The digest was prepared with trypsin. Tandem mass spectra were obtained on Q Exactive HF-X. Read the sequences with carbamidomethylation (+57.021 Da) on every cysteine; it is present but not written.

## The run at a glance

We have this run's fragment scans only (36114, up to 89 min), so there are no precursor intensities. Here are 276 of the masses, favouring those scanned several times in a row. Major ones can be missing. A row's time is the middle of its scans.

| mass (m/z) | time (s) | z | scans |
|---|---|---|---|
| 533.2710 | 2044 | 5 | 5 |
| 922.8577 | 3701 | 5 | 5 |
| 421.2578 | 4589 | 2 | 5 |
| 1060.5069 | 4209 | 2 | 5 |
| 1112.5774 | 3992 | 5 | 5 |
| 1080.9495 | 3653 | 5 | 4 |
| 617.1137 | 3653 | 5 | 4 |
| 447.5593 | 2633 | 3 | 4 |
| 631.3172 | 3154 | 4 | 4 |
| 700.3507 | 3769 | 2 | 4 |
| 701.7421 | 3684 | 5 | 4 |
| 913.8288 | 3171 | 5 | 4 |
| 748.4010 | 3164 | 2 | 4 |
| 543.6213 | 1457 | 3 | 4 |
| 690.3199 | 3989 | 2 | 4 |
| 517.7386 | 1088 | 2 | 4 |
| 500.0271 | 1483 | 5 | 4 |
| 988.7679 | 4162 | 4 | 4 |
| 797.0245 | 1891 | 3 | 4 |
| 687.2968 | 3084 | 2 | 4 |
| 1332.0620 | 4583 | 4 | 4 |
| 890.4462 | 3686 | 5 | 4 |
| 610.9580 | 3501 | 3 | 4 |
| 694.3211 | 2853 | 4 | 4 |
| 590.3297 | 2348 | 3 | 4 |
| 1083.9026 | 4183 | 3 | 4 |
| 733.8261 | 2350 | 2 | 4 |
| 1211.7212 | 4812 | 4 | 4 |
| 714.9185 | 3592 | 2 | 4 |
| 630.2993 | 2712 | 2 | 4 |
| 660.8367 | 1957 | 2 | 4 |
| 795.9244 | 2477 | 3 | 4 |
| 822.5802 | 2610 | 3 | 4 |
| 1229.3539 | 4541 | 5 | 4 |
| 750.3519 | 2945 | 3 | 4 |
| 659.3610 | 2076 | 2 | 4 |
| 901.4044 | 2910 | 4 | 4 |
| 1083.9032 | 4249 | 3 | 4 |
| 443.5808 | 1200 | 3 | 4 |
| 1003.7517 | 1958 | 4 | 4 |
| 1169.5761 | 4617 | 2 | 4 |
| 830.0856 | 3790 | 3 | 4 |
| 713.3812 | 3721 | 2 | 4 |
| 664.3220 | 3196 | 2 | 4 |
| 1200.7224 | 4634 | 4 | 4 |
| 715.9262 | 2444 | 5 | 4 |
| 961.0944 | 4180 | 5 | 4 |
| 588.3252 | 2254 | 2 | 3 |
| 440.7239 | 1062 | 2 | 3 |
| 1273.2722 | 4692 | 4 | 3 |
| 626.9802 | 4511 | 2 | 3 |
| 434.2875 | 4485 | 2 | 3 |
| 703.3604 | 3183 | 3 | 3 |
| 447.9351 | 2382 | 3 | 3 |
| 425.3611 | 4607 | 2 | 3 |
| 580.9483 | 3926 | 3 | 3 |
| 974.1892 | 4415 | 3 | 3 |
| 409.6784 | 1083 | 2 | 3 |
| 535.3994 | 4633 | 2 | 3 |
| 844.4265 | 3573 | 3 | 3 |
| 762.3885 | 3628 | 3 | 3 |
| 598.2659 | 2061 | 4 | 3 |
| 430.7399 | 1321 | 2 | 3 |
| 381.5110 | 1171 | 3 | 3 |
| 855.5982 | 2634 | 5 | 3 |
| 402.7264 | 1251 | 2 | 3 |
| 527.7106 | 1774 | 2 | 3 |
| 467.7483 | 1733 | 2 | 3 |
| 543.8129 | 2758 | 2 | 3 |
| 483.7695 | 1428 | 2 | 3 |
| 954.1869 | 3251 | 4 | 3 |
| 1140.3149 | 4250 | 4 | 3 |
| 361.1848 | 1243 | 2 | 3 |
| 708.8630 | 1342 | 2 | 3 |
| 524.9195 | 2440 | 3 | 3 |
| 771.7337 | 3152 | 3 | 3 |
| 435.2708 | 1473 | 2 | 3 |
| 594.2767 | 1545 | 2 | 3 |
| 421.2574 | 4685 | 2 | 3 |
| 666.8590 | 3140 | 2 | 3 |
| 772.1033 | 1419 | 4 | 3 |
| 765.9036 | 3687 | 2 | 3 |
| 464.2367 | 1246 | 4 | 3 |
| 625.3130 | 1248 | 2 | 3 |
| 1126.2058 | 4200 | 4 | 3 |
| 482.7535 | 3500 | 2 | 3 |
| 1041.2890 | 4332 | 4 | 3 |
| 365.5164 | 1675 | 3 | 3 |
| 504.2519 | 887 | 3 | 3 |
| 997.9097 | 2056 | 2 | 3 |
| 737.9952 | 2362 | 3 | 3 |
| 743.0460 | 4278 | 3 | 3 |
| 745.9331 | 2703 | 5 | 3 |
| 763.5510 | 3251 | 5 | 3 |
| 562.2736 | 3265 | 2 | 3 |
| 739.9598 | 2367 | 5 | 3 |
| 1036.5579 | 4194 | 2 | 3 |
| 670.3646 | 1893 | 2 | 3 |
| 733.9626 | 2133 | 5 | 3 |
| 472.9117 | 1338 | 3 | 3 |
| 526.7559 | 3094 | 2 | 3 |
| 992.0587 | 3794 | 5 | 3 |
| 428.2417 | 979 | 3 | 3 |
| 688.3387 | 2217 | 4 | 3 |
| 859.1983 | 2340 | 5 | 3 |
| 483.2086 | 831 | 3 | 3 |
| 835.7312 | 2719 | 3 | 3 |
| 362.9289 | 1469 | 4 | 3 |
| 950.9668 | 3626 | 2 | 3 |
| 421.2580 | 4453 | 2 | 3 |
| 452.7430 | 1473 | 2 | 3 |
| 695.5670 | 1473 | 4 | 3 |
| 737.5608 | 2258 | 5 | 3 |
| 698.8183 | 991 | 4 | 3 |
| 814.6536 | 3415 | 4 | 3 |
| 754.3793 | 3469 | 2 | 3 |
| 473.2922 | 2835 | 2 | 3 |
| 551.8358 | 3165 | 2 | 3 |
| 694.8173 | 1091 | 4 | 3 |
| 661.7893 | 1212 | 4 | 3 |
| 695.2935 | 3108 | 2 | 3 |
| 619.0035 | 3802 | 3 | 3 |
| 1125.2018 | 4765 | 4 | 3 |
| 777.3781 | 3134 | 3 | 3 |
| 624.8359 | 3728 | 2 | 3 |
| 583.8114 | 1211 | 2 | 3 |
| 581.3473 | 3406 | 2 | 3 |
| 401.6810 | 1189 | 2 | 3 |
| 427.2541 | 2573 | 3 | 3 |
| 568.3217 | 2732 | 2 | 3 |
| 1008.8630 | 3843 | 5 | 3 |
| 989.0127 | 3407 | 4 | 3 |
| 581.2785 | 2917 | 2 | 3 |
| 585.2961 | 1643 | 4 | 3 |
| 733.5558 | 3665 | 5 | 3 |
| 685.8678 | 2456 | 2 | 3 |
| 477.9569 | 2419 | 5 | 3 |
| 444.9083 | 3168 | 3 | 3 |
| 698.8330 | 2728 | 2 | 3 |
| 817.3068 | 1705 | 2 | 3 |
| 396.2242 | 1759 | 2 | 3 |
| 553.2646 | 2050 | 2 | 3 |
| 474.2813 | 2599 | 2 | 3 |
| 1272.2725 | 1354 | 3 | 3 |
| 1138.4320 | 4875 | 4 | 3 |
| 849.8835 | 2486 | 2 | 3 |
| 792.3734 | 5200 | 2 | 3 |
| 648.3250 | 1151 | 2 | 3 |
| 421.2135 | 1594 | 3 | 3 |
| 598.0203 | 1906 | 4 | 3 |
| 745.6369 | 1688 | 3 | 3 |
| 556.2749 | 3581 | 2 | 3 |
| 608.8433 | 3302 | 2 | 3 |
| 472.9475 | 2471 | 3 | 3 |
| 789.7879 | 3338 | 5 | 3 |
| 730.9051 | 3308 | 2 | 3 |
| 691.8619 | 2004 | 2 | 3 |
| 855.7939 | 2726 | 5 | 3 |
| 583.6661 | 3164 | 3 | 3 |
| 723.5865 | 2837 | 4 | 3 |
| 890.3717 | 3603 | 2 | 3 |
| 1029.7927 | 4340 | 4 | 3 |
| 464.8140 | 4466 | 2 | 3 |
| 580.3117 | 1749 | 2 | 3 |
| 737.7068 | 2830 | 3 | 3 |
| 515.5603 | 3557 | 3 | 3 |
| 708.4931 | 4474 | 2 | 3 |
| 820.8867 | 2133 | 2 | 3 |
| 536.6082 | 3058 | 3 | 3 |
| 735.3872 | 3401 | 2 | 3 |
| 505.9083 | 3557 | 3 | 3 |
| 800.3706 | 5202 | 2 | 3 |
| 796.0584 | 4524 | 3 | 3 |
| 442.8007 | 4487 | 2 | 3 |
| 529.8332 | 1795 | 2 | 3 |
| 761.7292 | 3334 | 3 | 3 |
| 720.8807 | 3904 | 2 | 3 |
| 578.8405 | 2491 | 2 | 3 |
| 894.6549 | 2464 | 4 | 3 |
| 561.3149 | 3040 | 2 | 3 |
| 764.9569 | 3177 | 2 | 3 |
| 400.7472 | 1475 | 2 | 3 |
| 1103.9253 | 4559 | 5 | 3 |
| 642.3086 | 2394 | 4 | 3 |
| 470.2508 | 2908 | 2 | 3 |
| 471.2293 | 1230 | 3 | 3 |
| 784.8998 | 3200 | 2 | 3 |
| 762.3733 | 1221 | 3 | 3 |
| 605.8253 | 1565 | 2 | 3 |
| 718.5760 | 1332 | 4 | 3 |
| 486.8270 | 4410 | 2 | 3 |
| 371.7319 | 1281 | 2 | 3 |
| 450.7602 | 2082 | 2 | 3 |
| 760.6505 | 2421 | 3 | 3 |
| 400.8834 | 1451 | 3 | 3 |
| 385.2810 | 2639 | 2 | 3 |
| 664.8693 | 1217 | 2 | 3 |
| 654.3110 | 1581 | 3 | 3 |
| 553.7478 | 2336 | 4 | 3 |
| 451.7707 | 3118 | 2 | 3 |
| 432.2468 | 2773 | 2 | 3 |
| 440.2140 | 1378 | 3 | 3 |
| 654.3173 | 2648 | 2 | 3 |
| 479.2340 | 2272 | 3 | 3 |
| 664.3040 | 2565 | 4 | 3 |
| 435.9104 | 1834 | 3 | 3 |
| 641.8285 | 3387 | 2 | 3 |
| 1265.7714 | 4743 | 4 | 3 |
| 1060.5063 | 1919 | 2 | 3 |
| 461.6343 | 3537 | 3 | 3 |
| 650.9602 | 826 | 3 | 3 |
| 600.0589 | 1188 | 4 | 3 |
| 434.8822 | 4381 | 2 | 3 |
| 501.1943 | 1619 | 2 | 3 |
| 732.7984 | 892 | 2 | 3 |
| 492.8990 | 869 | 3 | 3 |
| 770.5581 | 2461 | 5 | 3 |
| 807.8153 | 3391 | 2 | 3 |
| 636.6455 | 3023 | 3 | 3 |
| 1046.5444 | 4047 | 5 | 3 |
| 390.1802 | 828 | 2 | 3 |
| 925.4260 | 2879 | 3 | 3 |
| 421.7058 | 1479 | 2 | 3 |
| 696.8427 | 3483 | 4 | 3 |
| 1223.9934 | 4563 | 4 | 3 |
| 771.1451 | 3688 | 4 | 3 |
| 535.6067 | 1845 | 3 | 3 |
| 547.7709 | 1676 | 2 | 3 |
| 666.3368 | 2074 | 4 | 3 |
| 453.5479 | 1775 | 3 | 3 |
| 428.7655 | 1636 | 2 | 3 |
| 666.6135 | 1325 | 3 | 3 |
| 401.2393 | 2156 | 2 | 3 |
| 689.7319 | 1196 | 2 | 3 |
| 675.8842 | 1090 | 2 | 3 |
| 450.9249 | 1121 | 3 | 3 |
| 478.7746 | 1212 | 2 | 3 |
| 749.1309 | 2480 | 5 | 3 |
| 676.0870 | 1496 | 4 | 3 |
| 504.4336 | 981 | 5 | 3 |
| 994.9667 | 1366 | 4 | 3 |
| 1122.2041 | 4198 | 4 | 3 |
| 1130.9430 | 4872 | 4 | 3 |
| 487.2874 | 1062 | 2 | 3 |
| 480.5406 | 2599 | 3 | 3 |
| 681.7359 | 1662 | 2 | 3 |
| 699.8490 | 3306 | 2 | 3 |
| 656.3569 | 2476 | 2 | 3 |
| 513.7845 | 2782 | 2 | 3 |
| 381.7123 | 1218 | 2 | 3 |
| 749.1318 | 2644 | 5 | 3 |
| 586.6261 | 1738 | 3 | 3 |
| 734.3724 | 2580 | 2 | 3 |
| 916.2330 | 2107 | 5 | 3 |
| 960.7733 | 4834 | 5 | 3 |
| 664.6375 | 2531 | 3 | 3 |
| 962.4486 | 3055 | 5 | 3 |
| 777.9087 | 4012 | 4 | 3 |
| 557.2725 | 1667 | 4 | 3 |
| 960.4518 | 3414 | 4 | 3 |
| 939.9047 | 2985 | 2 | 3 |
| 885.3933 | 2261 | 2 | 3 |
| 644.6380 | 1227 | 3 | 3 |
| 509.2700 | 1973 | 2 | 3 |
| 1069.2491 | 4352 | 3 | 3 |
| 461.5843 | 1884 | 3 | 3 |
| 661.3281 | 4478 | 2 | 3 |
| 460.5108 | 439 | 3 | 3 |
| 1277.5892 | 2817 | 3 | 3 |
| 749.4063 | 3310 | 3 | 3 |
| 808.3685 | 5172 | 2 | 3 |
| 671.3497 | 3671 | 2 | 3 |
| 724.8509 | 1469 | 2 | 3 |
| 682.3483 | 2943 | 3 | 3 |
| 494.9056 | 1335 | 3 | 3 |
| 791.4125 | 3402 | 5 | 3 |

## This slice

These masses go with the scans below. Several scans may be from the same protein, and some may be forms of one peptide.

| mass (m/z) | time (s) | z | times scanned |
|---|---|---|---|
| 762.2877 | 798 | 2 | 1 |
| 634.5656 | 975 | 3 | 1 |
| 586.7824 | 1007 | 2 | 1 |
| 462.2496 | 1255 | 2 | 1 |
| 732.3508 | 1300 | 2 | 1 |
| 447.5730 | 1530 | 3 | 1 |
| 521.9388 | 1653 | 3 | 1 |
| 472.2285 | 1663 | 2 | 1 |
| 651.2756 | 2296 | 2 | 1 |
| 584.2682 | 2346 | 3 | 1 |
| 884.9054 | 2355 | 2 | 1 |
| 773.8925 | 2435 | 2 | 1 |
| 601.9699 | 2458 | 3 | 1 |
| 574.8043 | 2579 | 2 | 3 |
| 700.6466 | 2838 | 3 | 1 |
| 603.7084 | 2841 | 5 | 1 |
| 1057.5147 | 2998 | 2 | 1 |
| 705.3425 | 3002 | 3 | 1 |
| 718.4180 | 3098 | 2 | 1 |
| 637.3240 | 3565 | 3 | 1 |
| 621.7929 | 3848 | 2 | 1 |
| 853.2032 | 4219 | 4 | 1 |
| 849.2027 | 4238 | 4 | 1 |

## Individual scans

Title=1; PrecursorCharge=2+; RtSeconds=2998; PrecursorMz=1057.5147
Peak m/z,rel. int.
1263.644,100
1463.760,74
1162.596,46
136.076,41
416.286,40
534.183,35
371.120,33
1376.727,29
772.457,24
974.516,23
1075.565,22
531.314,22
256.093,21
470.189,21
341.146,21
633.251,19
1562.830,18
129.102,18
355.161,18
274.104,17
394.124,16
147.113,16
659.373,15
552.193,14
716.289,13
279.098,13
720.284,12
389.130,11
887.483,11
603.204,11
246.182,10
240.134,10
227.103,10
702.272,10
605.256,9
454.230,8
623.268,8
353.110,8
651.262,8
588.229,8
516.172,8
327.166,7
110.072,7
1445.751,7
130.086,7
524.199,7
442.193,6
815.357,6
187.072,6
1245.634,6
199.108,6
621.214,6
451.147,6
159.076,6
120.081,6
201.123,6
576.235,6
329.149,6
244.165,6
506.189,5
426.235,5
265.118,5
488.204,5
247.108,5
Possible sequences: {"YDDGTVSITSTSDLQDGLVK": "very strong"}
Interpreted peaks: y(12) = 1263.644 | y(14) = 1463.760 | y(11) = 1162.596 | imm. Y = 136.076 | y(4) = 416.286 | b(5)-H2O = 534.183 | y(13) = 1376.727 | y(7) = 772.457 | y(9) = 974.516 | y(10) = 1075.565 | y(5) = 531.314 | int(DGT-H2O) = 256.093 | b(6)-H2O = 633.251 | y(15) = 1562.830 | y(1)-H2O = 129.102 | int(DGT) = 274.104 | b(3) = 394.124 | y(1) = 147.113 | y(6) = 659.373 | b(5) = 552.193 | b(2) = 279.098 | b(7)-H2O = 720.284 | int(DDGT) = 389.130 | y(8) = 887.483 | y(2) = 246.182 | a(6) = 623.268 | b(6) = 651.262 | y(14)-H2O = 1445.751 | y(1)-NH3 = 130.086 | a(5) = 524.199 | y(12)-H2O = 1245.634 | b(4) = 451.147 | int(GT) = 159.076 | int(TV) = 201.123

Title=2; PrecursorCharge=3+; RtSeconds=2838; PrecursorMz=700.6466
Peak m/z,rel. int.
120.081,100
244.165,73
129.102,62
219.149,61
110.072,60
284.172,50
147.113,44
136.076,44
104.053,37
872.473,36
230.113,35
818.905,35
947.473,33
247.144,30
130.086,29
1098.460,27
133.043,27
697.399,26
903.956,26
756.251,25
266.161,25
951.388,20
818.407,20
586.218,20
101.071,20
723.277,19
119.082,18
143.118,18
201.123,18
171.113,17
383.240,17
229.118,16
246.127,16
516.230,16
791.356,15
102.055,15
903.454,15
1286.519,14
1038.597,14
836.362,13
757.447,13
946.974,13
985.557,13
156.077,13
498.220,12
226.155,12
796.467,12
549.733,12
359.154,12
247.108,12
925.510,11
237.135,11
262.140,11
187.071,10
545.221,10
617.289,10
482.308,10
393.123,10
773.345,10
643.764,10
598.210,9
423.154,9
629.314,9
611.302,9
Possible sequences: {"CSYTEDAQCIDGTIEIPK": "strong"}
Interpreted peaks: y(2) = 244.165 | y(1)-H2O = 129.102 | y(1) = 147.113 | imm. Y = 136.076 | y(8) = 872.473 | y(1)-NH3 = 130.086 | a(1) = 133.043 | b(6) = 756.251 | imm. Q = 101.071 | imm. E = 102.055 | y(7) = 757.447 | y(9) = 985.557 | y(2)-H2O = 226.155 | b(3)-H2O = 393.123
Likely co-fragmented peptide: VFTQEADLSGITDDHELEVSQVVHK [z=4] - b(2) = 247.144 | y(2) = 284.172 | y(3) = 383.240 | y(4) = 482.308 | y(6) = 697.399 | b(7) = 791.356 | y(7) = 796.467 | y(8) = 925.510 | y(9) = 1038.597

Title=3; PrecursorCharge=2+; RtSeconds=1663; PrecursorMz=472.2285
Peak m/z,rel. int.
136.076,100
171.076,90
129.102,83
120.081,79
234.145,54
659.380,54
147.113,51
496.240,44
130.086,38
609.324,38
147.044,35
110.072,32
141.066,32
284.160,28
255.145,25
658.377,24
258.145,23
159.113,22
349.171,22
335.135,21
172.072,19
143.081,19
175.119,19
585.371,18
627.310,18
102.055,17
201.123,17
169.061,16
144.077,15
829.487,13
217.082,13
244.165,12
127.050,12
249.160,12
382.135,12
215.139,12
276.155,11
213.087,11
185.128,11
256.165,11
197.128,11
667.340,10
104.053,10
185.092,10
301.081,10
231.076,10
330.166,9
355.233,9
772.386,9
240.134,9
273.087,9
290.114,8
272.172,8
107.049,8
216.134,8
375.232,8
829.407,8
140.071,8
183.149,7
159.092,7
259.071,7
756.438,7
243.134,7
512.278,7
Possible sequences: {"NGYIFDSK": "very strong"}
Interpreted peaks: imm. Y = 136.076 | y(1)-H2O = 129.102 | imm. F = 120.081 | y(2) = 234.145 | y(1) = 147.113 | y(4) = 496.240 | y(1)-NH3 = 130.086 | y(5) = 609.324 | y(3) = 349.171 | b(3) = 335.135 | b(2) = 172.072 | a(2) = 144.077 | y(6) = 772.386 | y(2)-H2O = 216.134 | y(7) = 829.407

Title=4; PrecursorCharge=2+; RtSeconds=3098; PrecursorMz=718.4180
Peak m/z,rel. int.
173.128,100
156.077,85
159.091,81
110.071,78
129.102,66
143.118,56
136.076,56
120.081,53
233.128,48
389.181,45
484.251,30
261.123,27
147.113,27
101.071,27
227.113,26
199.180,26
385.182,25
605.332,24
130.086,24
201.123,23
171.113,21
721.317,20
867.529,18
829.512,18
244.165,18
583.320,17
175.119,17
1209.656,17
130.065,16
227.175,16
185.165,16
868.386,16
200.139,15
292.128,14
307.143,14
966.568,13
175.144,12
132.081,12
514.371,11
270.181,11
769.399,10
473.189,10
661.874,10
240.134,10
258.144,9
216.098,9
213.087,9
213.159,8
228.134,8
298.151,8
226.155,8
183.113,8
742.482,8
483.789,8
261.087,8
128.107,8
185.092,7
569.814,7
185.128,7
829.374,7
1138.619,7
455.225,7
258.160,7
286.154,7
Possible sequences: {"LLAGDHSIDLLLR": "very strong"}
Interpreted peaks: imm. H = 110.071 | a(2) = 199.180 | y(11)²⁺ = 605.332 | y(7) = 829.512 | y(1) = 175.119 | y(11) = 1209.656 | b(2) = 227.175 | y(8) = 966.568 | y(4) = 514.371 | y(12)²⁺ = 661.874 | y(6) = 742.482 | y(8)²⁺ = 483.789 | y(10)²⁺ = 569.814 | y(10) = 1138.619

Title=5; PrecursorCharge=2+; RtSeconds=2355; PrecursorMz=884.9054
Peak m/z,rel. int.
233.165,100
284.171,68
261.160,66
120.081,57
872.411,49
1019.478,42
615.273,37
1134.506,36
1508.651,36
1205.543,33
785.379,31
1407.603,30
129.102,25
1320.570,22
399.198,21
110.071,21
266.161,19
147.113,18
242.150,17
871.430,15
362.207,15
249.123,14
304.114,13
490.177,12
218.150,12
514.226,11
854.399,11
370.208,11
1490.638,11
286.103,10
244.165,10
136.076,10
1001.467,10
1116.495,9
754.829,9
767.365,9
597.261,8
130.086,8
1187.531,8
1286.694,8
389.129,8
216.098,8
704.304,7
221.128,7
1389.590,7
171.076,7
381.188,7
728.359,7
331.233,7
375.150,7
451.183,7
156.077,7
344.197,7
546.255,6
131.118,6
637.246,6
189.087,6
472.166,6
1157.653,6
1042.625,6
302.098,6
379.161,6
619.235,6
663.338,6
Possible sequences: {"IFTSDADFSGITDDHK": "very strong"}
Interpreted peaks: a(2) = 233.165 | y(2) = 284.171 | b(2) = 261.160 | imm. F = 120.081 | y(8) = 872.411 | y(9) = 1019.478 | y(5) = 615.273 | y(10) = 1134.506 | y(14) = 1508.651 | y(11) = 1205.543 | y(7) = 785.379 | y(13) = 1407.603 | y(1)-H2O = 129.102 | y(12) = 1320.570 | y(3) = 399.198 | imm. H = 110.071 | y(2)-H2O = 266.161 | y(1) = 147.113 | b(3) = 362.207 | int(FT) = 249.123 | int(TSD) = 304.114 | y(4) = 514.226 | y(8)-H2O = 854.399 | y(14)-H2O = 1490.638 | int(TSD-H2O) = 286.103 | y(9)-H2O = 1001.467 | y(10)-H2O = 1116.495 | y(14)²⁺ = 754.829 | y(7)-H2O = 767.365 | y(5)-H2O = 597.261 | y(1)-NH3 = 130.086 | y(11)-H2O = 1187.531 | int(SDAD) = 389.129 | y(13)²⁺ = 704.304 | int(FT-CO) = 221.128 | y(13)-H2O = 1389.590 | int(TS-H2O) = 171.076 | y(3)-H2O = 381.188 | y(6) = 728.359 | int(TSDA) = 375.150 | int(FTSD) = 451.183 | b(3)-H2O = 344.197 | b(5)-H2O = 546.255 | int(TS) = 189.087 | int(DAD) = 302.098
Likely co-fragmented peptide: LQQLEDKLNNELLAK [z=2] - y(2) = 218.150 | b(2) = 242.150 | y(3) = 331.233 | b(3) = 370.208 | y(9) = 1042.625 | y(10) = 1157.653 | y(11) = 1286.694

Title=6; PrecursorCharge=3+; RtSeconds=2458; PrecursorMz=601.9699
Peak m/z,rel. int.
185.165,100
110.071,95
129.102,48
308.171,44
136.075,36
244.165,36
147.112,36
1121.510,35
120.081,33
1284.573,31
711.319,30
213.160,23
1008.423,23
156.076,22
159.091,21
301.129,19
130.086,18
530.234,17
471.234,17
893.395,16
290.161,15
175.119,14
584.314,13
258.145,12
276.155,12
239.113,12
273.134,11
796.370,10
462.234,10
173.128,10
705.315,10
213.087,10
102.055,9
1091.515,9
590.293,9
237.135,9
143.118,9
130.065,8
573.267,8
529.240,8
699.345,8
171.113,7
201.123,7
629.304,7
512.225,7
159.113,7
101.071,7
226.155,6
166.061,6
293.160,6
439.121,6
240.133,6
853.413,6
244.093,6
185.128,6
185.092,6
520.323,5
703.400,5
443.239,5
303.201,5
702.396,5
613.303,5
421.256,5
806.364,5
Possible sequences: {"VIAVHYLDSTDQWEK": "very strong"}
Interpreted peaks: a(2) = 185.165 | imm. H = 110.071 | y(1)-H2O = 129.102 | int(AVH) = 308.171 | imm. Y = 136.075 | y(1) = 147.112 | y(9) = 1121.510 | y(10) = 1284.573 | y(11)²⁺ = 711.319 | b(2) = 213.160 | y(8) = 1008.423 | imm. W = 159.091 | int(HY) = 301.129 | y(1)-NH3 = 130.086 | int(AVHY) = 471.234 | y(7) = 893.395 | y(2)-H2O = 258.145 | y(2) = 276.155 | int(HY-CO) = 273.134 | y(13)²⁺ = 796.370 | y(3) = 462.234 | y(5) = 705.315 | imm. E = 102.055 | y(4) = 590.293 | int(VH) = 237.135 | int(AV-CO) = 143.118 | y(4)-NH3 = 573.267 | int(HYLD) = 529.240 | int(AV) = 171.113 | imm. Q = 101.071 | int(DQ) = 244.093 | int(IA) = 185.128 | b(5) = 520.323 | int(IAVH) = 421.256 | y(6) = 806.364

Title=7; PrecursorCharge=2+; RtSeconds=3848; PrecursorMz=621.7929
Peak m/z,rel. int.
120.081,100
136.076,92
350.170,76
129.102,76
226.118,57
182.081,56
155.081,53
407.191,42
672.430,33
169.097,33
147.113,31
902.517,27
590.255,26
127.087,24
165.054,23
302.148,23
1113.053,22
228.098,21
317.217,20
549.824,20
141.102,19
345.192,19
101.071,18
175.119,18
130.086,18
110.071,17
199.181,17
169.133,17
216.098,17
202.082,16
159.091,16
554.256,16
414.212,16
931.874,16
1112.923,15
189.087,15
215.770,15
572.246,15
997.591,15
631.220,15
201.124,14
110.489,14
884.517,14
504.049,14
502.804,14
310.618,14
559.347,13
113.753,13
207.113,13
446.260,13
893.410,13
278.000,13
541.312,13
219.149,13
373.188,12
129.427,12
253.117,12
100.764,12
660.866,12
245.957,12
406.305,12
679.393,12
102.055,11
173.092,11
Possible sequences: {"TSSQWVFGPAY": "very strong"}
Interpreted peaks: imm. F = 120.081 | imm. Y = 136.076 | y(3) = 350.170 | int(GPA) = 226.118 | y(1) = 182.081 | y(4) = 407.191 | b(5) = 590.255 | int(FGP) = 302.148 | imm. Q = 101.071 | imm. W = 159.091 | y(5) = 554.256 | int(QWV) = 414.212 | b(2) = 189.087 | b(5)-H2O = 572.246 | b(8) = 893.410 | int(FGPA) = 373.188 | y(2) = 253.117

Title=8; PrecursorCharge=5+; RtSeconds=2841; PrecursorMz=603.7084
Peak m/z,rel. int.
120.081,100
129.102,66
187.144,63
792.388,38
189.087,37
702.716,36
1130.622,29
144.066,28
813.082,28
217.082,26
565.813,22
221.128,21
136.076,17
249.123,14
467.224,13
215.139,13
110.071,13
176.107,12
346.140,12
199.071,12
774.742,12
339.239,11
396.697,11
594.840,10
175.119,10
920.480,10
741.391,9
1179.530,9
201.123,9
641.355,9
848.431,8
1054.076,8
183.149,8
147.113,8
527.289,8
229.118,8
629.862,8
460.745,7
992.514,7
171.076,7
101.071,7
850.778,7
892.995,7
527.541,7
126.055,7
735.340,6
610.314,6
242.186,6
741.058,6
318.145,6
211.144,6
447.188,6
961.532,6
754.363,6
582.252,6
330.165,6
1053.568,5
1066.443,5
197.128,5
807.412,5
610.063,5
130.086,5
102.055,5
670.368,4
Possible sequences: {"DTFTIDTDPSHNEGIIKPIKPLDYER": "very strong"}
Interpreted peaks: imm. F = 120.081 | int(TI-CO) = 187.144 | y(6) = 792.388 | a(2) = 189.087 | y(18)³⁺ = 702.716 | y(9) = 1130.622 | y(21)³⁺ = 813.082 | b(2) = 217.082 | y(9)²⁺ = 565.813 | int(TF-CO) = 221.128 | imm. Y = 136.076 | int(TF) = 249.123 | y(3) = 467.224 | int(TI) = 215.139 | imm. H = 110.071 | b(3)-H2O = 346.140 | b(2)-H2O = 199.071 | y(20)³⁺ = 774.742 | int(IKP) = 339.239 | y(6)²⁺ = 396.697 | y(1) = 175.119 | y(7) = 920.480 | y(19)³⁺ isotope = 741.391 | int(ID-CO) = 201.123 | y(16)³⁺ = 641.355 | y(18)²⁺ isotope = 1054.076 | int(PI-CO) = 183.149 | int(ID) = 229.118 | y(10)²⁺ = 629.862 | y(7)²⁺ = 460.745 | y(22)³⁺ = 850.778 | y(15)²⁺ = 892.995 | int(IK) = 242.186 | y(19)³⁺ = 741.058 | int(PI) = 211.144 | b(4)-H2O = 447.188 | y(16)²⁺ = 961.532 | y(4) = 582.252 | int(TID) = 330.165 | y(18)²⁺ = 1053.568 | int(TI-H2O) = 197.128 | imm. E = 102.055 | y(17)³⁺ = 670.368

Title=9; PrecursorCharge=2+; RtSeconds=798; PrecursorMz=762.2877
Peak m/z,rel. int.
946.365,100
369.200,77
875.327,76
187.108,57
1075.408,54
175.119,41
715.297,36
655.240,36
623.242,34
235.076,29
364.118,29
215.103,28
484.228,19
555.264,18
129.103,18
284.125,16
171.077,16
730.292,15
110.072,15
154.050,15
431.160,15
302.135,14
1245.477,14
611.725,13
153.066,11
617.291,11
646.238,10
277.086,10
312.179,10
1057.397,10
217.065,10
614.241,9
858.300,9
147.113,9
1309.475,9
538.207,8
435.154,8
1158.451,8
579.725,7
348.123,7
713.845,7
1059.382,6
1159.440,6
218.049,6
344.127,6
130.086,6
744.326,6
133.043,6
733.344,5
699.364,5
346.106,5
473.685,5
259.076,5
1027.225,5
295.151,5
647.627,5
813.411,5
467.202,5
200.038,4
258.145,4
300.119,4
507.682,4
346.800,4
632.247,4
Possible sequences: {"DVSM[Oxidation]EACCADGHR": "very strong"}
Interpreted peaks: y(8) = 946.365 | y(3) = 369.200 | y(7) = 875.327 | a(2) = 187.108 | y(9) = 1075.408 | y(1) = 175.119 | y(6) = 715.297 | y(11)²⁺ = 655.240 | y(11)-CH4SO²⁺ = 623.242 | int(SM[Oxidation]) = 235.076 | int(SM[Oxidation]E) = 364.118 | b(2) = 215.103 | y(4) = 484.228 | y(5) = 555.264 | b(3)-H2O = 284.125 | prec-CH4SO²⁺ = 730.292 | imm. H = 110.072 | b(4)-H2O = 431.160 | b(3) = 302.135 | y(11)-CH4SO = 1245.477 | y(10)²⁺ = 611.725 | y(11)-H2O²⁺ = 646.238 | int(M[Oxidation]E) = 277.086 | y(2) = 312.179 | y(9)-H2O = 1057.397 | int(SM[Oxidation]-H2O) = 217.065 | y(7)-NH3 = 858.300 | y(11) = 1309.475 | y(9)²⁺ = 538.207 | int(SM[Oxidation]EA) = 435.154 | y(10)-CH4SO = 1158.451 | y(10)-CH4SO²⁺ = 579.725 | int(M[Oxidation]EA) = 348.123 | imm. C(cam) = 133.043 | int(SM[Oxidation]E-H2O) = 346.106 | y(8)²⁺ = 473.685 | int(M[Oxidation]E-H2O) = 259.076 | y(2)-NH3 = 295.151 | y(4)-NH3 = 467.202

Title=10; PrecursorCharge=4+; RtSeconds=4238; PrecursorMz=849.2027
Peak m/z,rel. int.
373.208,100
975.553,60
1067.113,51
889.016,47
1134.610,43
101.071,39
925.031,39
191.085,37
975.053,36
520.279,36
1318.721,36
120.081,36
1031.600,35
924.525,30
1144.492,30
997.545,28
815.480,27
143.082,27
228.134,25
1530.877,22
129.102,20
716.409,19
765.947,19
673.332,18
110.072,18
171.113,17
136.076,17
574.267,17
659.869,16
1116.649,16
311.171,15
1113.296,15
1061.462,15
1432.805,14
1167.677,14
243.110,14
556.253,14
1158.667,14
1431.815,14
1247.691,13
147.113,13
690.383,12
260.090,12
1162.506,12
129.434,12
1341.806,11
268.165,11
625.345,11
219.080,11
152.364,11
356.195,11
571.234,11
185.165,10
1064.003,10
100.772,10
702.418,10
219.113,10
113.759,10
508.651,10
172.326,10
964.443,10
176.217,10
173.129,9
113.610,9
Possible sequences: {"SMQGGLVGSDETVALTAFVVIALHHGLAVFPEK": "very strong"}
Interpreted peaks: y(3) = 373.208 | y(18)²⁺ isotope = 975.553 | y(20)²⁺ = 1067.113 | y(16)²⁺ = 889.016 | y(10) = 1134.610 | imm. Q = 101.071 | y(17)²⁺ isotope = 925.031 | a(2) = 191.085 | y(18)²⁺ = 975.053 | y(4) = 520.279 | y(12) = 1318.721 | imm. F = 120.081 | y(19)²⁺ = 1031.600 | y(17)²⁺ = 924.525 | b(12)-H2O = 1144.492 | y(9) = 997.545 | y(15)²⁺ = 815.480 | int(GGL) = 228.134 | y(14) = 1530.877 | y(1)-H2O = 129.102 | y(13)²⁺ = 716.409 | y(14)²⁺ = 765.947 | b(7) = 673.332 | imm. H = 110.072 | int(GL) = 171.113 | b(6) = 574.267 | y(12)²⁺ = 659.869 | y(21)²⁺ = 1116.649 | b(11) = 1061.462 | int(QGG) = 243.110 | b(6)-H2O = 556.253 | y(22)-NH3²⁺ = 1158.667 | y(13) = 1431.815 | y(11) = 1247.691 | y(1) = 147.113 | y(6) = 690.383 | int(GSD) = 260.090 | b(12) = 1162.506 | b(2) = 219.080 | int(QGGL) = 356.195 | int(AF) = 219.113

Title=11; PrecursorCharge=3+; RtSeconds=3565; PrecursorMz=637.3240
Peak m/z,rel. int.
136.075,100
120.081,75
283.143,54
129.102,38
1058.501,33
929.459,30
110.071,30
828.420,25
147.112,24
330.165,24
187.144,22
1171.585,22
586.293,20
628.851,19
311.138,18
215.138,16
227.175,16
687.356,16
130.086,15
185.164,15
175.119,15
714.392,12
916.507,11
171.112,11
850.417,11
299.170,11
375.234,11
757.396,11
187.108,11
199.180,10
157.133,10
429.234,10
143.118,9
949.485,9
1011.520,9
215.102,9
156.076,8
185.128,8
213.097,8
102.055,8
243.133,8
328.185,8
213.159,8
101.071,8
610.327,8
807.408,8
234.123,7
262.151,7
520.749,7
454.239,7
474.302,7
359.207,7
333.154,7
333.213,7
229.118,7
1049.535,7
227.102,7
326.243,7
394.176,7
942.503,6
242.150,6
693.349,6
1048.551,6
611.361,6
Possible sequences: {"YFTLDVLETGCHVLSR": "very strong"}
Interpreted peaks: imm. Y = 136.075 | imm. F = 120.081 | a(2) = 283.143 | y(9) = 1058.501 | y(8) = 929.459 | imm. H = 110.071 | y(7) = 828.420 | int(TLD) = 330.165 | int(TL-CO) = 187.144 | y(10) = 1171.585 | y(10)²⁺ = 586.293 | b(2) = 311.138 | int(TL) = 215.138 | int(VL-CO) = 185.164 | y(1) = 175.119 | y(3) = 375.234 | int(DV-CO) = 187.108 | int(TLDV) = 429.234 | int(DV) = 215.102 | imm. E = 102.055 | int(LE) = 243.133 | int(LDV) = 328.185 | int(VL) = 213.159 | y(2) = 262.151 | y(9)-H2O²⁺ = 520.749 | y(4) = 474.302 | int(LD) = 229.118 | b(3)-H2O = 394.176 | y(12)²⁺ = 693.349 | y(5) = 611.361

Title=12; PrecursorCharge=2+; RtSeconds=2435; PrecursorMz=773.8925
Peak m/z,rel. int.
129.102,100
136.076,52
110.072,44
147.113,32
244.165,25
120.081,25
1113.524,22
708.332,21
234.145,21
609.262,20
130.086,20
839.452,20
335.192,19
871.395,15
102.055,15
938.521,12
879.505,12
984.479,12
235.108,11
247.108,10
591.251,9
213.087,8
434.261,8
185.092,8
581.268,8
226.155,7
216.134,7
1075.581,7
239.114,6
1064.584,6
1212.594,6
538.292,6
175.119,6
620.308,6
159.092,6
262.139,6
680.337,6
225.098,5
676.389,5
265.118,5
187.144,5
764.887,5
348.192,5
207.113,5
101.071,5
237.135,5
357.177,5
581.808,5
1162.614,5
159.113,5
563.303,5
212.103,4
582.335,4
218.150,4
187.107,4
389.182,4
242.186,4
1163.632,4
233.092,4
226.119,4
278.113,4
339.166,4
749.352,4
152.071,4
Possible sequences: {"[Gln->pyro-Glu]-QSSVSHVYLEVTSK": "very strong"}
Interpreted peaks: y(1)-H2O = 129.102 | imm. Y = 136.076 | imm. H = 110.072 | y(1) = 147.113 | b(10) = 1113.524 | b(7) = 708.332 | y(2) = 234.145 | b(6) = 609.262 | y(1)-NH3 = 130.086 | y(7) = 839.452 | y(3) = 335.192 | b(8) = 871.395 | imm. E = 102.055 | y(8) = 938.521 | b(9) = 984.479 | b(6)-H2O = 591.251 | y(4) = 434.261 | a(6) = 581.268 | y(2)-H2O = 216.134 | y(9) = 1075.581 | b(11) = 1212.594 | y(9)²⁺ = 538.292 | a(7) = 680.337 | int(SH) = 225.098 | y(6) = 676.389 | prec-H2O²⁺ = 764.887 | imm. Q = 101.071 | int(HV) = 237.135 | y(10)²⁺ = 581.808 | y(10) = 1162.614 | int(SV-CO) = 159.113 | y(5) = 563.303 | int(SV) = 187.107

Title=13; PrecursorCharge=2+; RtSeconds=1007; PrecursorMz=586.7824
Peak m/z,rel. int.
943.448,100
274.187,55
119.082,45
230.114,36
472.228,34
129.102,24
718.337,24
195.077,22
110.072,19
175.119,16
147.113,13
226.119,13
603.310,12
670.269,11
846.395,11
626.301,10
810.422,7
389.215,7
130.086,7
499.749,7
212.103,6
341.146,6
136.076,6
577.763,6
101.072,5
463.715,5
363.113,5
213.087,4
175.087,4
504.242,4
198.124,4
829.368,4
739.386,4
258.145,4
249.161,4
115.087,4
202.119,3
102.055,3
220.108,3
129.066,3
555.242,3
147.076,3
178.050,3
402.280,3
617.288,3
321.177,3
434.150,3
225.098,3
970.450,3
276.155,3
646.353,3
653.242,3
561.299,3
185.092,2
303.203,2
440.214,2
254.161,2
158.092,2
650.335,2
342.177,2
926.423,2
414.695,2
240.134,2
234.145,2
Possible sequences: {"TQPQDVDDVR": "very strong"}
Interpreted peaks: y(8) = 943.448 | y(2) = 274.187 | b(2) = 230.114 | y(8)²⁺ = 472.228 | y(6) = 718.337 | y(1) = 175.119 | int(QP) = 226.119 | y(5) = 603.310 | int(PQDVDD) = 670.269 | y(7) = 846.395 | y(3) = 389.215 | b(2)-H2O = 212.103 | int(PQD) = 341.146 | imm. Q = 101.072 | y(8)-NH3²⁺ = 463.715 | b(2)-NH3 = 213.087 | y(4) = 504.242 | int(QP-CO) = 198.124 | y(7)-NH3 = 829.368 | a(2) = 202.119 | int(PQDVD) = 555.242 | int(PQDV) = 440.214 | y(1)-NH3 = 158.092 | y(8)-NH3 = 926.423 | y(7)-H2O²⁺ = 414.695

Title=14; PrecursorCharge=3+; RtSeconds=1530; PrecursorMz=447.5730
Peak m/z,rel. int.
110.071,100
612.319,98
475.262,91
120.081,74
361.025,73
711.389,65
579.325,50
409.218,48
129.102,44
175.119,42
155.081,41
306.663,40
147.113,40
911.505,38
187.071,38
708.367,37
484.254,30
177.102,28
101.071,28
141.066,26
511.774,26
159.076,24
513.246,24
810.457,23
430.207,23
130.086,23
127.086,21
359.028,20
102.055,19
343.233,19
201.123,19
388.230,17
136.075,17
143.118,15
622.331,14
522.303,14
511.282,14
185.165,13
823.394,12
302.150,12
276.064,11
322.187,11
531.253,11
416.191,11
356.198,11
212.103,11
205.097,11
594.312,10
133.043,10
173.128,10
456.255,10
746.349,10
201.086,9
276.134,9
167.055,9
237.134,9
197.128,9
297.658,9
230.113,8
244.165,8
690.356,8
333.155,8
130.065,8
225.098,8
Possible sequences: {"PGFQTVVHSVNR": "very strong"}
Interpreted peaks: imm. H = 110.071 | y(5) = 612.319 | y(4) = 475.262 | imm. F = 120.081 | y(6) = 711.389 | y(1) = 175.119 | b(2) = 155.081 | y(5)²⁺ = 306.663 | y(8) = 911.505 | int(GF-CO) = 177.102 | imm. Q = 101.071 | y(9)-NH3²⁺ = 511.774 | b(5)-H2O = 513.246 | y(7) = 810.457 | b(4) = 430.207 | a(2) = 127.086 | int(TV) = 201.123 | y(3) = 388.230 | y(11)²⁺ = 622.331 | y(9)-H2O²⁺ = 511.282 | b(3) = 302.150 | b(5) = 531.253 | y(6)²⁺ = 356.198 | int(QT-H2O) = 212.103 | int(GF) = 205.097 | y(5)-H2O = 594.312 | int(TV-CO) = 173.128 | y(8)²⁺ = 456.255 | int(FQ) = 276.134 | int(VH) = 237.134 | y(5)-H2O²⁺ = 297.658 | int(QT) = 230.113 | int(GFQ) = 333.155 | int(HS) = 225.098

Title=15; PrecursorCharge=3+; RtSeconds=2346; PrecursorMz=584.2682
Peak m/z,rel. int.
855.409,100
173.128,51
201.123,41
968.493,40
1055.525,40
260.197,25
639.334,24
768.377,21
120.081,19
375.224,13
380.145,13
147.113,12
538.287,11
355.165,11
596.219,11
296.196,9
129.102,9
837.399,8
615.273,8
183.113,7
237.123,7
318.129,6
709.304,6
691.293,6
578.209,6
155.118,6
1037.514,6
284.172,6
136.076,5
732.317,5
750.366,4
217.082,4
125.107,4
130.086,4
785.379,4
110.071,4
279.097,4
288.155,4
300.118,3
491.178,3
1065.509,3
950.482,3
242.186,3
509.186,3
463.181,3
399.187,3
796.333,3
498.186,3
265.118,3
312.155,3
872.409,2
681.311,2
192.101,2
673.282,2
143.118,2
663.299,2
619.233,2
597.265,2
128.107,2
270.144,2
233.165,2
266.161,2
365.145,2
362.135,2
Possible sequences: {"IFTSD[Dehydrated]ADFSGITDDHK": "very weak", "IFTSDAD[Dehydrated]FSGITDDHK": "very weak", "IFT[Dehydrated]SDADFSGITDDHK": "very weak", "IFTS[Dehydrated]DADFSGITDDHK": "very weak"}
Interpreted peaks, assuming the first: imm. F = 120.081 | y(1) = 147.113 | y(1)-H2O = 129.102 | y(5) = 615.273 | y(2) = 284.172 | b(7) = 732.317 | y(1)-NH3 = 130.086 | y(7) = 785.379 | imm. H = 110.071 | y(8) = 872.409 | y(5)-H2O = 597.265 | a(2) = 233.165 | y(2)-H2O = 266.161

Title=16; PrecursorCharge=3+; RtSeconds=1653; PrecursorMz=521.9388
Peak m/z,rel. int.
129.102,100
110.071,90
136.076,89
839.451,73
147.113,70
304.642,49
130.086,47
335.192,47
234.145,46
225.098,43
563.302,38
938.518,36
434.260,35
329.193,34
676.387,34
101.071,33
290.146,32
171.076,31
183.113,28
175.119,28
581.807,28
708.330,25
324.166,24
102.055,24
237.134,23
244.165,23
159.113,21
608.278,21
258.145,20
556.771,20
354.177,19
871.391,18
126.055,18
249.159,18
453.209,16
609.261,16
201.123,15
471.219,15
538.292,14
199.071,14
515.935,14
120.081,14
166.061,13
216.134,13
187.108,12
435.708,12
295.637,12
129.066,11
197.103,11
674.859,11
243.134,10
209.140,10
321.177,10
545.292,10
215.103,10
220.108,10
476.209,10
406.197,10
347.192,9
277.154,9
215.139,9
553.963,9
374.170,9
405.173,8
Against scan 12, the neutral mass is about 17.02 Da heavier. Shared peaks include scan 12's y(3), y(4), y(5), y(6), y(7), y(8), y(9)²⁺ and y(10)²⁺.
Possible sequences: {"QSSVSHVYLEVTSK": "very strong"}
Interpreted peaks: y(1)-H2O = 129.102 | imm. H = 110.071 | imm. Y = 136.076 | y(7) = 839.451 | y(1) = 147.113 | b(6)-H2O²⁺ = 304.642 | y(1)-NH3 = 130.086 | y(3) = 335.192 | y(2) = 234.145 | int(SH) = 225.098 | y(5) = 563.302 | y(8) = 938.518 | y(4) = 434.260 | y(6) = 676.387 | a(1) = 101.071 | int(VT-H2O) = 183.113 | y(10)²⁺ = 581.807 | b(7)-NH3 = 708.330 | int(VSH) = 324.166 | imm. E = 102.055 | int(HV) = 237.134 | int(SV-CO) = 159.113 | b(6)-H2O = 608.278 | b(10)-H2O²⁺ = 556.771 | b(7)-H2O²⁺ = 354.177 | b(8)-NH3 = 871.391 | int(YL-CO) = 249.159 | b(6)-NH3 = 609.261 | int(VT) = 201.123 | b(5)-H2O = 471.219 | y(9)²⁺ = 538.292 | b(2)-NH3 = 199.071 | prec-H2O³⁺ = 515.935 | y(2)-H2O = 216.134 | int(SV) = 187.108 | b(8)-H2O²⁺ = 435.708 | int(SH-CO) = 197.103 | y(12)²⁺ = 674.859 | int(LE) = 243.134 | int(HV-CO) = 209.140 | y(5)-H2O = 545.292 | int(YLE) = 406.197 | int(YL) = 277.154 | int(LE-CO) = 215.139

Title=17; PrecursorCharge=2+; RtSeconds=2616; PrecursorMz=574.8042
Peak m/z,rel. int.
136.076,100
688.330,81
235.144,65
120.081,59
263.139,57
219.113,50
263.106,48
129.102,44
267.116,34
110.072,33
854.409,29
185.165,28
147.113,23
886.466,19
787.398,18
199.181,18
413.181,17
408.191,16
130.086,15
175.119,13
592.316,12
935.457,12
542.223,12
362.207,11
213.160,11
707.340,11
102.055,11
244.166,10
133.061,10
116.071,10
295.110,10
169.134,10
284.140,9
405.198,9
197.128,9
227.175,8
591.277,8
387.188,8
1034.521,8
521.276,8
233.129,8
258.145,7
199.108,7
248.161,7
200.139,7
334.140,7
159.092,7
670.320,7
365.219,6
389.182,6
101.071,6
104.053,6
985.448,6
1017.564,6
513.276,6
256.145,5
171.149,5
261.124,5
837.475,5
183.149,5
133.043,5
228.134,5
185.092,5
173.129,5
Possible sequences: {"VYVVPWEEK": "very strong"}
Interpreted peaks: imm. Y = 136.076 | y(5) = 688.330 | a(2) = 235.144 | b(2) = 263.139 | y(1)-H2O = 129.102 | y(1) = 147.113 | y(7) = 886.466 | y(6) = 787.398 | int(PWE) = 413.181 | y(1)-NH3 = 130.086 | int(PWEE) = 542.223 | b(3) = 362.207 | imm. E = 102.055 | y(3) = 405.198 | y(4) = 591.277 | y(3)-H2O = 387.188 | y(2)-H2O = 258.145 | imm. W = 159.092 | y(5)-H2O = 670.320

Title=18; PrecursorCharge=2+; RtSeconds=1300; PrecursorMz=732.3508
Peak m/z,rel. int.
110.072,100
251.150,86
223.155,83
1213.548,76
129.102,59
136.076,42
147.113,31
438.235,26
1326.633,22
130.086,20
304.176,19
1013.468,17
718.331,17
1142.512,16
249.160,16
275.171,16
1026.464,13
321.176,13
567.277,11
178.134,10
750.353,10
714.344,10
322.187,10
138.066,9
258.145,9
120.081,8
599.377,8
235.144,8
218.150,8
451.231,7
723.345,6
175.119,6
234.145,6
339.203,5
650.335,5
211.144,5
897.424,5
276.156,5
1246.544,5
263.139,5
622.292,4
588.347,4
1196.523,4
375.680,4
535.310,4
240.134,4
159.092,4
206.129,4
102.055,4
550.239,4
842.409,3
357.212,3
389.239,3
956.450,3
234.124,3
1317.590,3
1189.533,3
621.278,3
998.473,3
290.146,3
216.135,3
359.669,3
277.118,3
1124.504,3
Possible sequences: {"HLAEGNQFEYGAK": "very strong"}
Interpreted peaks: imm. H = 110.072 | b(2) = 251.150 | a(2) = 223.155 | y(11) = 1213.548 | y(1)-H2O = 129.102 | imm. Y = 136.076 | y(1) = 147.113 | y(4) = 438.235 | y(12) = 1326.633 | y(1)-NH3 = 130.086 | b(3)-H2O = 304.176 | y(9) = 1013.468 | y(10) = 1142.512 | y(3) = 275.171 | b(9) = 1026.464 | y(5) = 567.277 | b(7) = 750.353 | y(6) = 714.344 | b(3) = 322.187 | y(3)-NH3 = 258.145 | imm. F = 120.081 | y(2) = 218.150 | b(4) = 451.231 | prec-H2O²⁺ = 723.345 | b(8) = 897.424 | b(11) = 1246.544 | b(6) = 622.292 | y(11)-NH3 = 1196.523 | b(7)²⁺ = 375.680 | imm. E = 102.055 | y(7) = 842.409 | y(8) = 956.450 | b(12) = 1317.590 | b(10) = 1189.533 | a(9) = 998.473 | int(FE) = 277.118 | y(10)-H2O = 1124.504

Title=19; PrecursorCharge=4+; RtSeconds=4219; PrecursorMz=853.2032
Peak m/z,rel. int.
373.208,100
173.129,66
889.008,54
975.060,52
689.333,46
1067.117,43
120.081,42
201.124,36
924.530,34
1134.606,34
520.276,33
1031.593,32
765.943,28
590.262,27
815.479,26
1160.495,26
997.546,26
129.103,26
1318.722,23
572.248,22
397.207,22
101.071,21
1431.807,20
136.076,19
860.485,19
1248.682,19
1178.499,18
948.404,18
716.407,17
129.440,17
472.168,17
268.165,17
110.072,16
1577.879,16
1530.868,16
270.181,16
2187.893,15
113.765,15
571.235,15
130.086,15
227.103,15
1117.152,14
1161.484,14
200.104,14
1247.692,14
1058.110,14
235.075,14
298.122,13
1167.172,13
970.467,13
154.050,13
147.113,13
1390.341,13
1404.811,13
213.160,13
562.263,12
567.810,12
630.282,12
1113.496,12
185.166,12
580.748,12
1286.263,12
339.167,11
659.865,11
Compared with scan 10, this peptide measures about 16.00 Da heavier. Recurring here: scan 10's y(14), y(14)²⁺, y(15)²⁺, y(16)²⁺, y(17)²⁺, y(18)²⁺, y(19)²⁺ and y(20)²⁺. Moved by the same mass: scan 10's b(2) to 235.075, b(6) to 590.262, b(7) to 689.333, b(12) to 1178.499.
Possible sequences: {"SM[Oxidation]QGGLVGSDETVALTAFVVIALHHGLAVFPEK": "very strong"}
Interpreted peaks: y(3) = 373.208 | int(TV-CO) = 173.129 | y(16)²⁺ = 889.008 | y(18)²⁺ = 975.060 | b(7) = 689.333 | y(20)²⁺ = 1067.117 | imm. F = 120.081 | int(TV) = 201.124 | y(17)²⁺ = 924.530 | y(10) = 1134.606 | y(4) = 520.276 | y(19)²⁺ = 1031.593 | y(14)²⁺ = 765.943 | b(6) = 590.262 | y(15)²⁺ = 815.479 | b(12)-H2O = 1160.495 | y(9) = 997.546 | y(1)-H2O = 129.103 | y(12) = 1318.722 | b(6)-H2O = 572.248 | imm. Q = 101.071 | y(13) = 1431.807 | y(8) = 860.485 | b(12) = 1178.499 | b(10) = 948.404 | y(13)²⁺ = 716.407 | imm. H = 110.072 | y(14) = 1530.868 | int(GLV) = 270.181 | y(1)-NH3 = 130.086 | int(PE) = 227.103 | b(12)-NH3 = 1161.484 | y(11) = 1247.692 | y(20)-H2O²⁺ = 1058.110 | b(2) = 235.075 | y(22)²⁺ = 1167.172 | y(1) = 147.113 | int(LV) = 213.160 | a(6) = 562.263 | y(10)²⁺ = 567.810 | int(LV-CO) = 185.166 | y(12)²⁺ = 659.865

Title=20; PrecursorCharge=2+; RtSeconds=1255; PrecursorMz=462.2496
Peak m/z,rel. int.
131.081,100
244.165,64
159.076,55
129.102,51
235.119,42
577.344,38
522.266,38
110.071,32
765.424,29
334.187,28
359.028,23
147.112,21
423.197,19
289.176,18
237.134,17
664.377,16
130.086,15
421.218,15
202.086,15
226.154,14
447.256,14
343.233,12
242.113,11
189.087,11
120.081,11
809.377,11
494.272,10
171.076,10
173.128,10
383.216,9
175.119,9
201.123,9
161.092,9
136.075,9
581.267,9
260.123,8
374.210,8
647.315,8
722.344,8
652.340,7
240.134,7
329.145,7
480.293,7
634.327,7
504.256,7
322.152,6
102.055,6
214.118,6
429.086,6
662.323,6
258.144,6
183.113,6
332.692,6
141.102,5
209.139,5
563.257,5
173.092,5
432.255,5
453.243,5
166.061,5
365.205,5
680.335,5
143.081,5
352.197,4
Possible sequences: {"SATSPHVPK": "very strong"}
Interpreted peaks: a(2) = 131.081 | y(2) = 244.165 | b(2) = 159.076 | y(1)-H2O = 129.102 | int(PH) = 235.119 | y(5) = 577.344 | imm. H = 110.071 | y(7) = 765.424 | int(PHV) = 334.187 | y(1) = 147.112 | int(TSPH) = 423.197 | y(5)²⁺ = 289.176 | int(HV) = 237.134 | y(6) = 664.377 | y(1)-NH3 = 130.086 | int(SPHV) = 421.218 | y(2)-H2O = 226.154 | y(3) = 343.233 | b(3)-H2O = 242.113 | int(TS) = 189.087 | int(TS-H2O) = 171.076 | y(7)²⁺ = 383.216 | int(TS-CO) = 161.092 | b(6) = 581.267 | b(3) = 260.123 | y(7)-H2O²⁺ = 374.210 | a(7) = 652.340 | b(4)-H2O = 329.145 | y(4) = 480.293 | int(SPH) = 322.152 | b(7)-H2O = 662.323 | y(6)²⁺ = 332.692 | int(HV-CO) = 209.139 | b(6)-H2O = 563.257 | int(AT) = 173.092 | prec-H2O²⁺ = 453.243 | b(7) = 680.335

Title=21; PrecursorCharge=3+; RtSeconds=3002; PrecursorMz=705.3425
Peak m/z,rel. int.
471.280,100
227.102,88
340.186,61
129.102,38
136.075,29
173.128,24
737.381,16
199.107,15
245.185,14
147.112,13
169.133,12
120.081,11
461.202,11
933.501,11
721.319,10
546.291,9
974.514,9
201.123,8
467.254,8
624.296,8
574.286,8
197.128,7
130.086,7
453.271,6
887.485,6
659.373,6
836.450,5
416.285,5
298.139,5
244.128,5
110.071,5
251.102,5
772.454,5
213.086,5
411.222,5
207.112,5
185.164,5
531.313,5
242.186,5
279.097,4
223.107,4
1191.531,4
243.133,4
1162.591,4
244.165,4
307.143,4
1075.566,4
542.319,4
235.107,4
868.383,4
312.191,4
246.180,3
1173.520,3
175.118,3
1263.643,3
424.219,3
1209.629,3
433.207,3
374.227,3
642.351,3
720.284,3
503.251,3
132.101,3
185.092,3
The same neutral mass as scan 1, at another charge and at about the same time. Recurring here: scan 1's y(5), y(6), y(7), y(8), y(9), y(10), y(11) and y(12).
Possible sequences: {"YDDGTVSITSTSDLQDGLVK": "very strong"}
Interpreted peaks: y(1)-H2O = 129.102 | imm. Y = 136.075 | y(1) = 147.112 | y(9) = 974.514 | y(1)-NH3 = 130.086 | y(8) = 887.485 | y(6) = 659.373 | y(4) = 416.285 | a(2) = 251.102 | y(7) = 772.454 | y(5) = 531.313 | b(2) = 279.097 | y(11) = 1162.591 | y(10) = 1075.566 | y(2) = 246.180 | y(12) = 1263.643 | y(6)-NH3 = 642.351 | b(7)-H2O = 720.284

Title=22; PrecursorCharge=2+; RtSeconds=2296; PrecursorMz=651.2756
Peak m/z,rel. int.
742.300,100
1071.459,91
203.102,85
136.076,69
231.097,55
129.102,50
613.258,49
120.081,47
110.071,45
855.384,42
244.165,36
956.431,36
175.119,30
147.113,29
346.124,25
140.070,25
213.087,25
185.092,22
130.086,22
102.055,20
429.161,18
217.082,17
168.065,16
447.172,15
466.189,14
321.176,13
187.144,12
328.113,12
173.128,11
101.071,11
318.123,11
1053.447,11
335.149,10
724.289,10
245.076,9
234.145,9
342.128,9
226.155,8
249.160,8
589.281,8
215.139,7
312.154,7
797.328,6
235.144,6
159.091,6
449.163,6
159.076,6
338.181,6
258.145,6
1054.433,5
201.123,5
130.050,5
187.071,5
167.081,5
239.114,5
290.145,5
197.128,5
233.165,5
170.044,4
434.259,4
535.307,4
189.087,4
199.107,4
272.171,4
Possible sequences: {"TEDTIEFMCR": "very strong"}
Interpreted peaks: y(5) = 742.300 | y(8) = 1071.459 | a(2) = 203.102 | b(2) = 231.097 | y(4) = 613.258 | imm. F = 120.081 | y(6) = 855.384 | y(7) = 956.431 | y(1) = 175.119 | b(3) = 346.124 | b(2)-H2O = 213.087 | imm. E = 102.055 | b(4)-H2O = 429.161 | int(DT) = 217.082 | b(4) = 447.172 | y(3) = 466.189 | int(TI-CO) = 187.144 | b(3)-H2O = 328.113 | y(2)-NH3 = 318.123 | y(8)-H2O = 1053.447 | y(2) = 335.149 | y(5)-H2O = 724.289 | int(ED) = 245.076 | int(TI) = 215.139 | y(3)-NH3 = 449.163 | y(8)-NH3 = 1054.433 | int(TI-H2O) = 197.128 | int(DT-CO) = 189.087

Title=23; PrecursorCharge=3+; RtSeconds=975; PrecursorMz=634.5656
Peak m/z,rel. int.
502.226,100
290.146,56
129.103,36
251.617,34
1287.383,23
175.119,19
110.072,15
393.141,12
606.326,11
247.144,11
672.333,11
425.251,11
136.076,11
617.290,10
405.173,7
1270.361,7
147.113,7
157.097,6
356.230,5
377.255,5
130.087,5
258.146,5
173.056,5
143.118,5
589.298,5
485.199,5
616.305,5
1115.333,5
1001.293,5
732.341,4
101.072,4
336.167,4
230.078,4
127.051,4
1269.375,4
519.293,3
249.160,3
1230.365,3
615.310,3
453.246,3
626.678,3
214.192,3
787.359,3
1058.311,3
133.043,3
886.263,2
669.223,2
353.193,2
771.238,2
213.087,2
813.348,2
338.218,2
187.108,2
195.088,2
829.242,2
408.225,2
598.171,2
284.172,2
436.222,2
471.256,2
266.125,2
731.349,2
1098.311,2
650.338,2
Possible sequences: {"GDACDHDDDNDGIPDDR": "very strong"}
Interpreted peaks: y(4) = 502.226 | y(2) = 290.146 | y(4)²⁺ = 251.617 | b(12) = 1287.383 | y(1) = 175.119 | imm. H = 110.072 | y(6) = 672.333 | y(3) = 405.173 | b(12)-NH3 = 1270.361 | b(2) = 173.056 | y(4)-NH3 = 485.199 | b(10) = 1115.333 | b(9) = 1001.293 | int(DN) = 230.078 | b(12)-H2O = 1269.375 | b(11) = 1230.365 | y(5) = 615.310 | y(7) = 787.359 | imm. C(cam) = 133.043 | b(8) = 886.263 | b(7) = 771.238 | int(PD) = 213.087 | b(10)-NH3 = 1098.311

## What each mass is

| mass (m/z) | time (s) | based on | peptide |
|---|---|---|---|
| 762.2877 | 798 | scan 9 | DVSM[Oxidation]EACCADGHR |
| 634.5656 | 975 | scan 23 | GDACDHDDDNDGIPDDR |
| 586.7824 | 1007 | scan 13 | TQPQDVDDVR |
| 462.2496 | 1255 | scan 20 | SATSPHVPK |
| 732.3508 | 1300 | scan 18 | HLAEGNQFEYGAK |
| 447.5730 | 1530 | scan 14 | PGFQTVVHSVNR |
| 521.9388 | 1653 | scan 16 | QSSVSHVYLEVTSK |
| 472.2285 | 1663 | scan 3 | NGYIFDSK |
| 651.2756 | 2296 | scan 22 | TEDTIEFMCR |
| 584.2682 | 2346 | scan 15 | IFTSD[Dehydrated]ADFSGITDDHK (only a guess) |
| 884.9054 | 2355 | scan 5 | IFTSDADFSGITDDHK |
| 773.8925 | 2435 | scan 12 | [Gln->pyro-Glu]-QSSVSHVYLEVTSK |
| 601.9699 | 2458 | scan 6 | VIAVHYLDSTDQWEK |
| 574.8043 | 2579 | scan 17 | VYVVPWEEK |
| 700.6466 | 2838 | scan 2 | CSYTEDAQCIDGTIEIPK |
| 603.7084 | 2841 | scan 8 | DTFTIDTDPSHNEGIIKPIKPLDYER |
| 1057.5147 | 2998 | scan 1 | YDDGTVSITSTSDLQDGLVK |
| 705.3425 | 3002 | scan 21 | YDDGTVSITSTSDLQDGLVK |
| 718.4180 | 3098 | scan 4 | LLAGDHSIDLLLR |
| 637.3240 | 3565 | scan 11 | YFTLDVLETGCHVLSR |
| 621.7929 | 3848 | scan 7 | TSSQWVFGPAY |
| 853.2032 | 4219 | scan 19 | SM[Oxidation]QGGLVGSDETVALTAFVVIALHHGLAVFPEK |
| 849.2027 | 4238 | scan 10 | SMQGGLVGSDETVALTAFVVIALHHGLAVFPEK |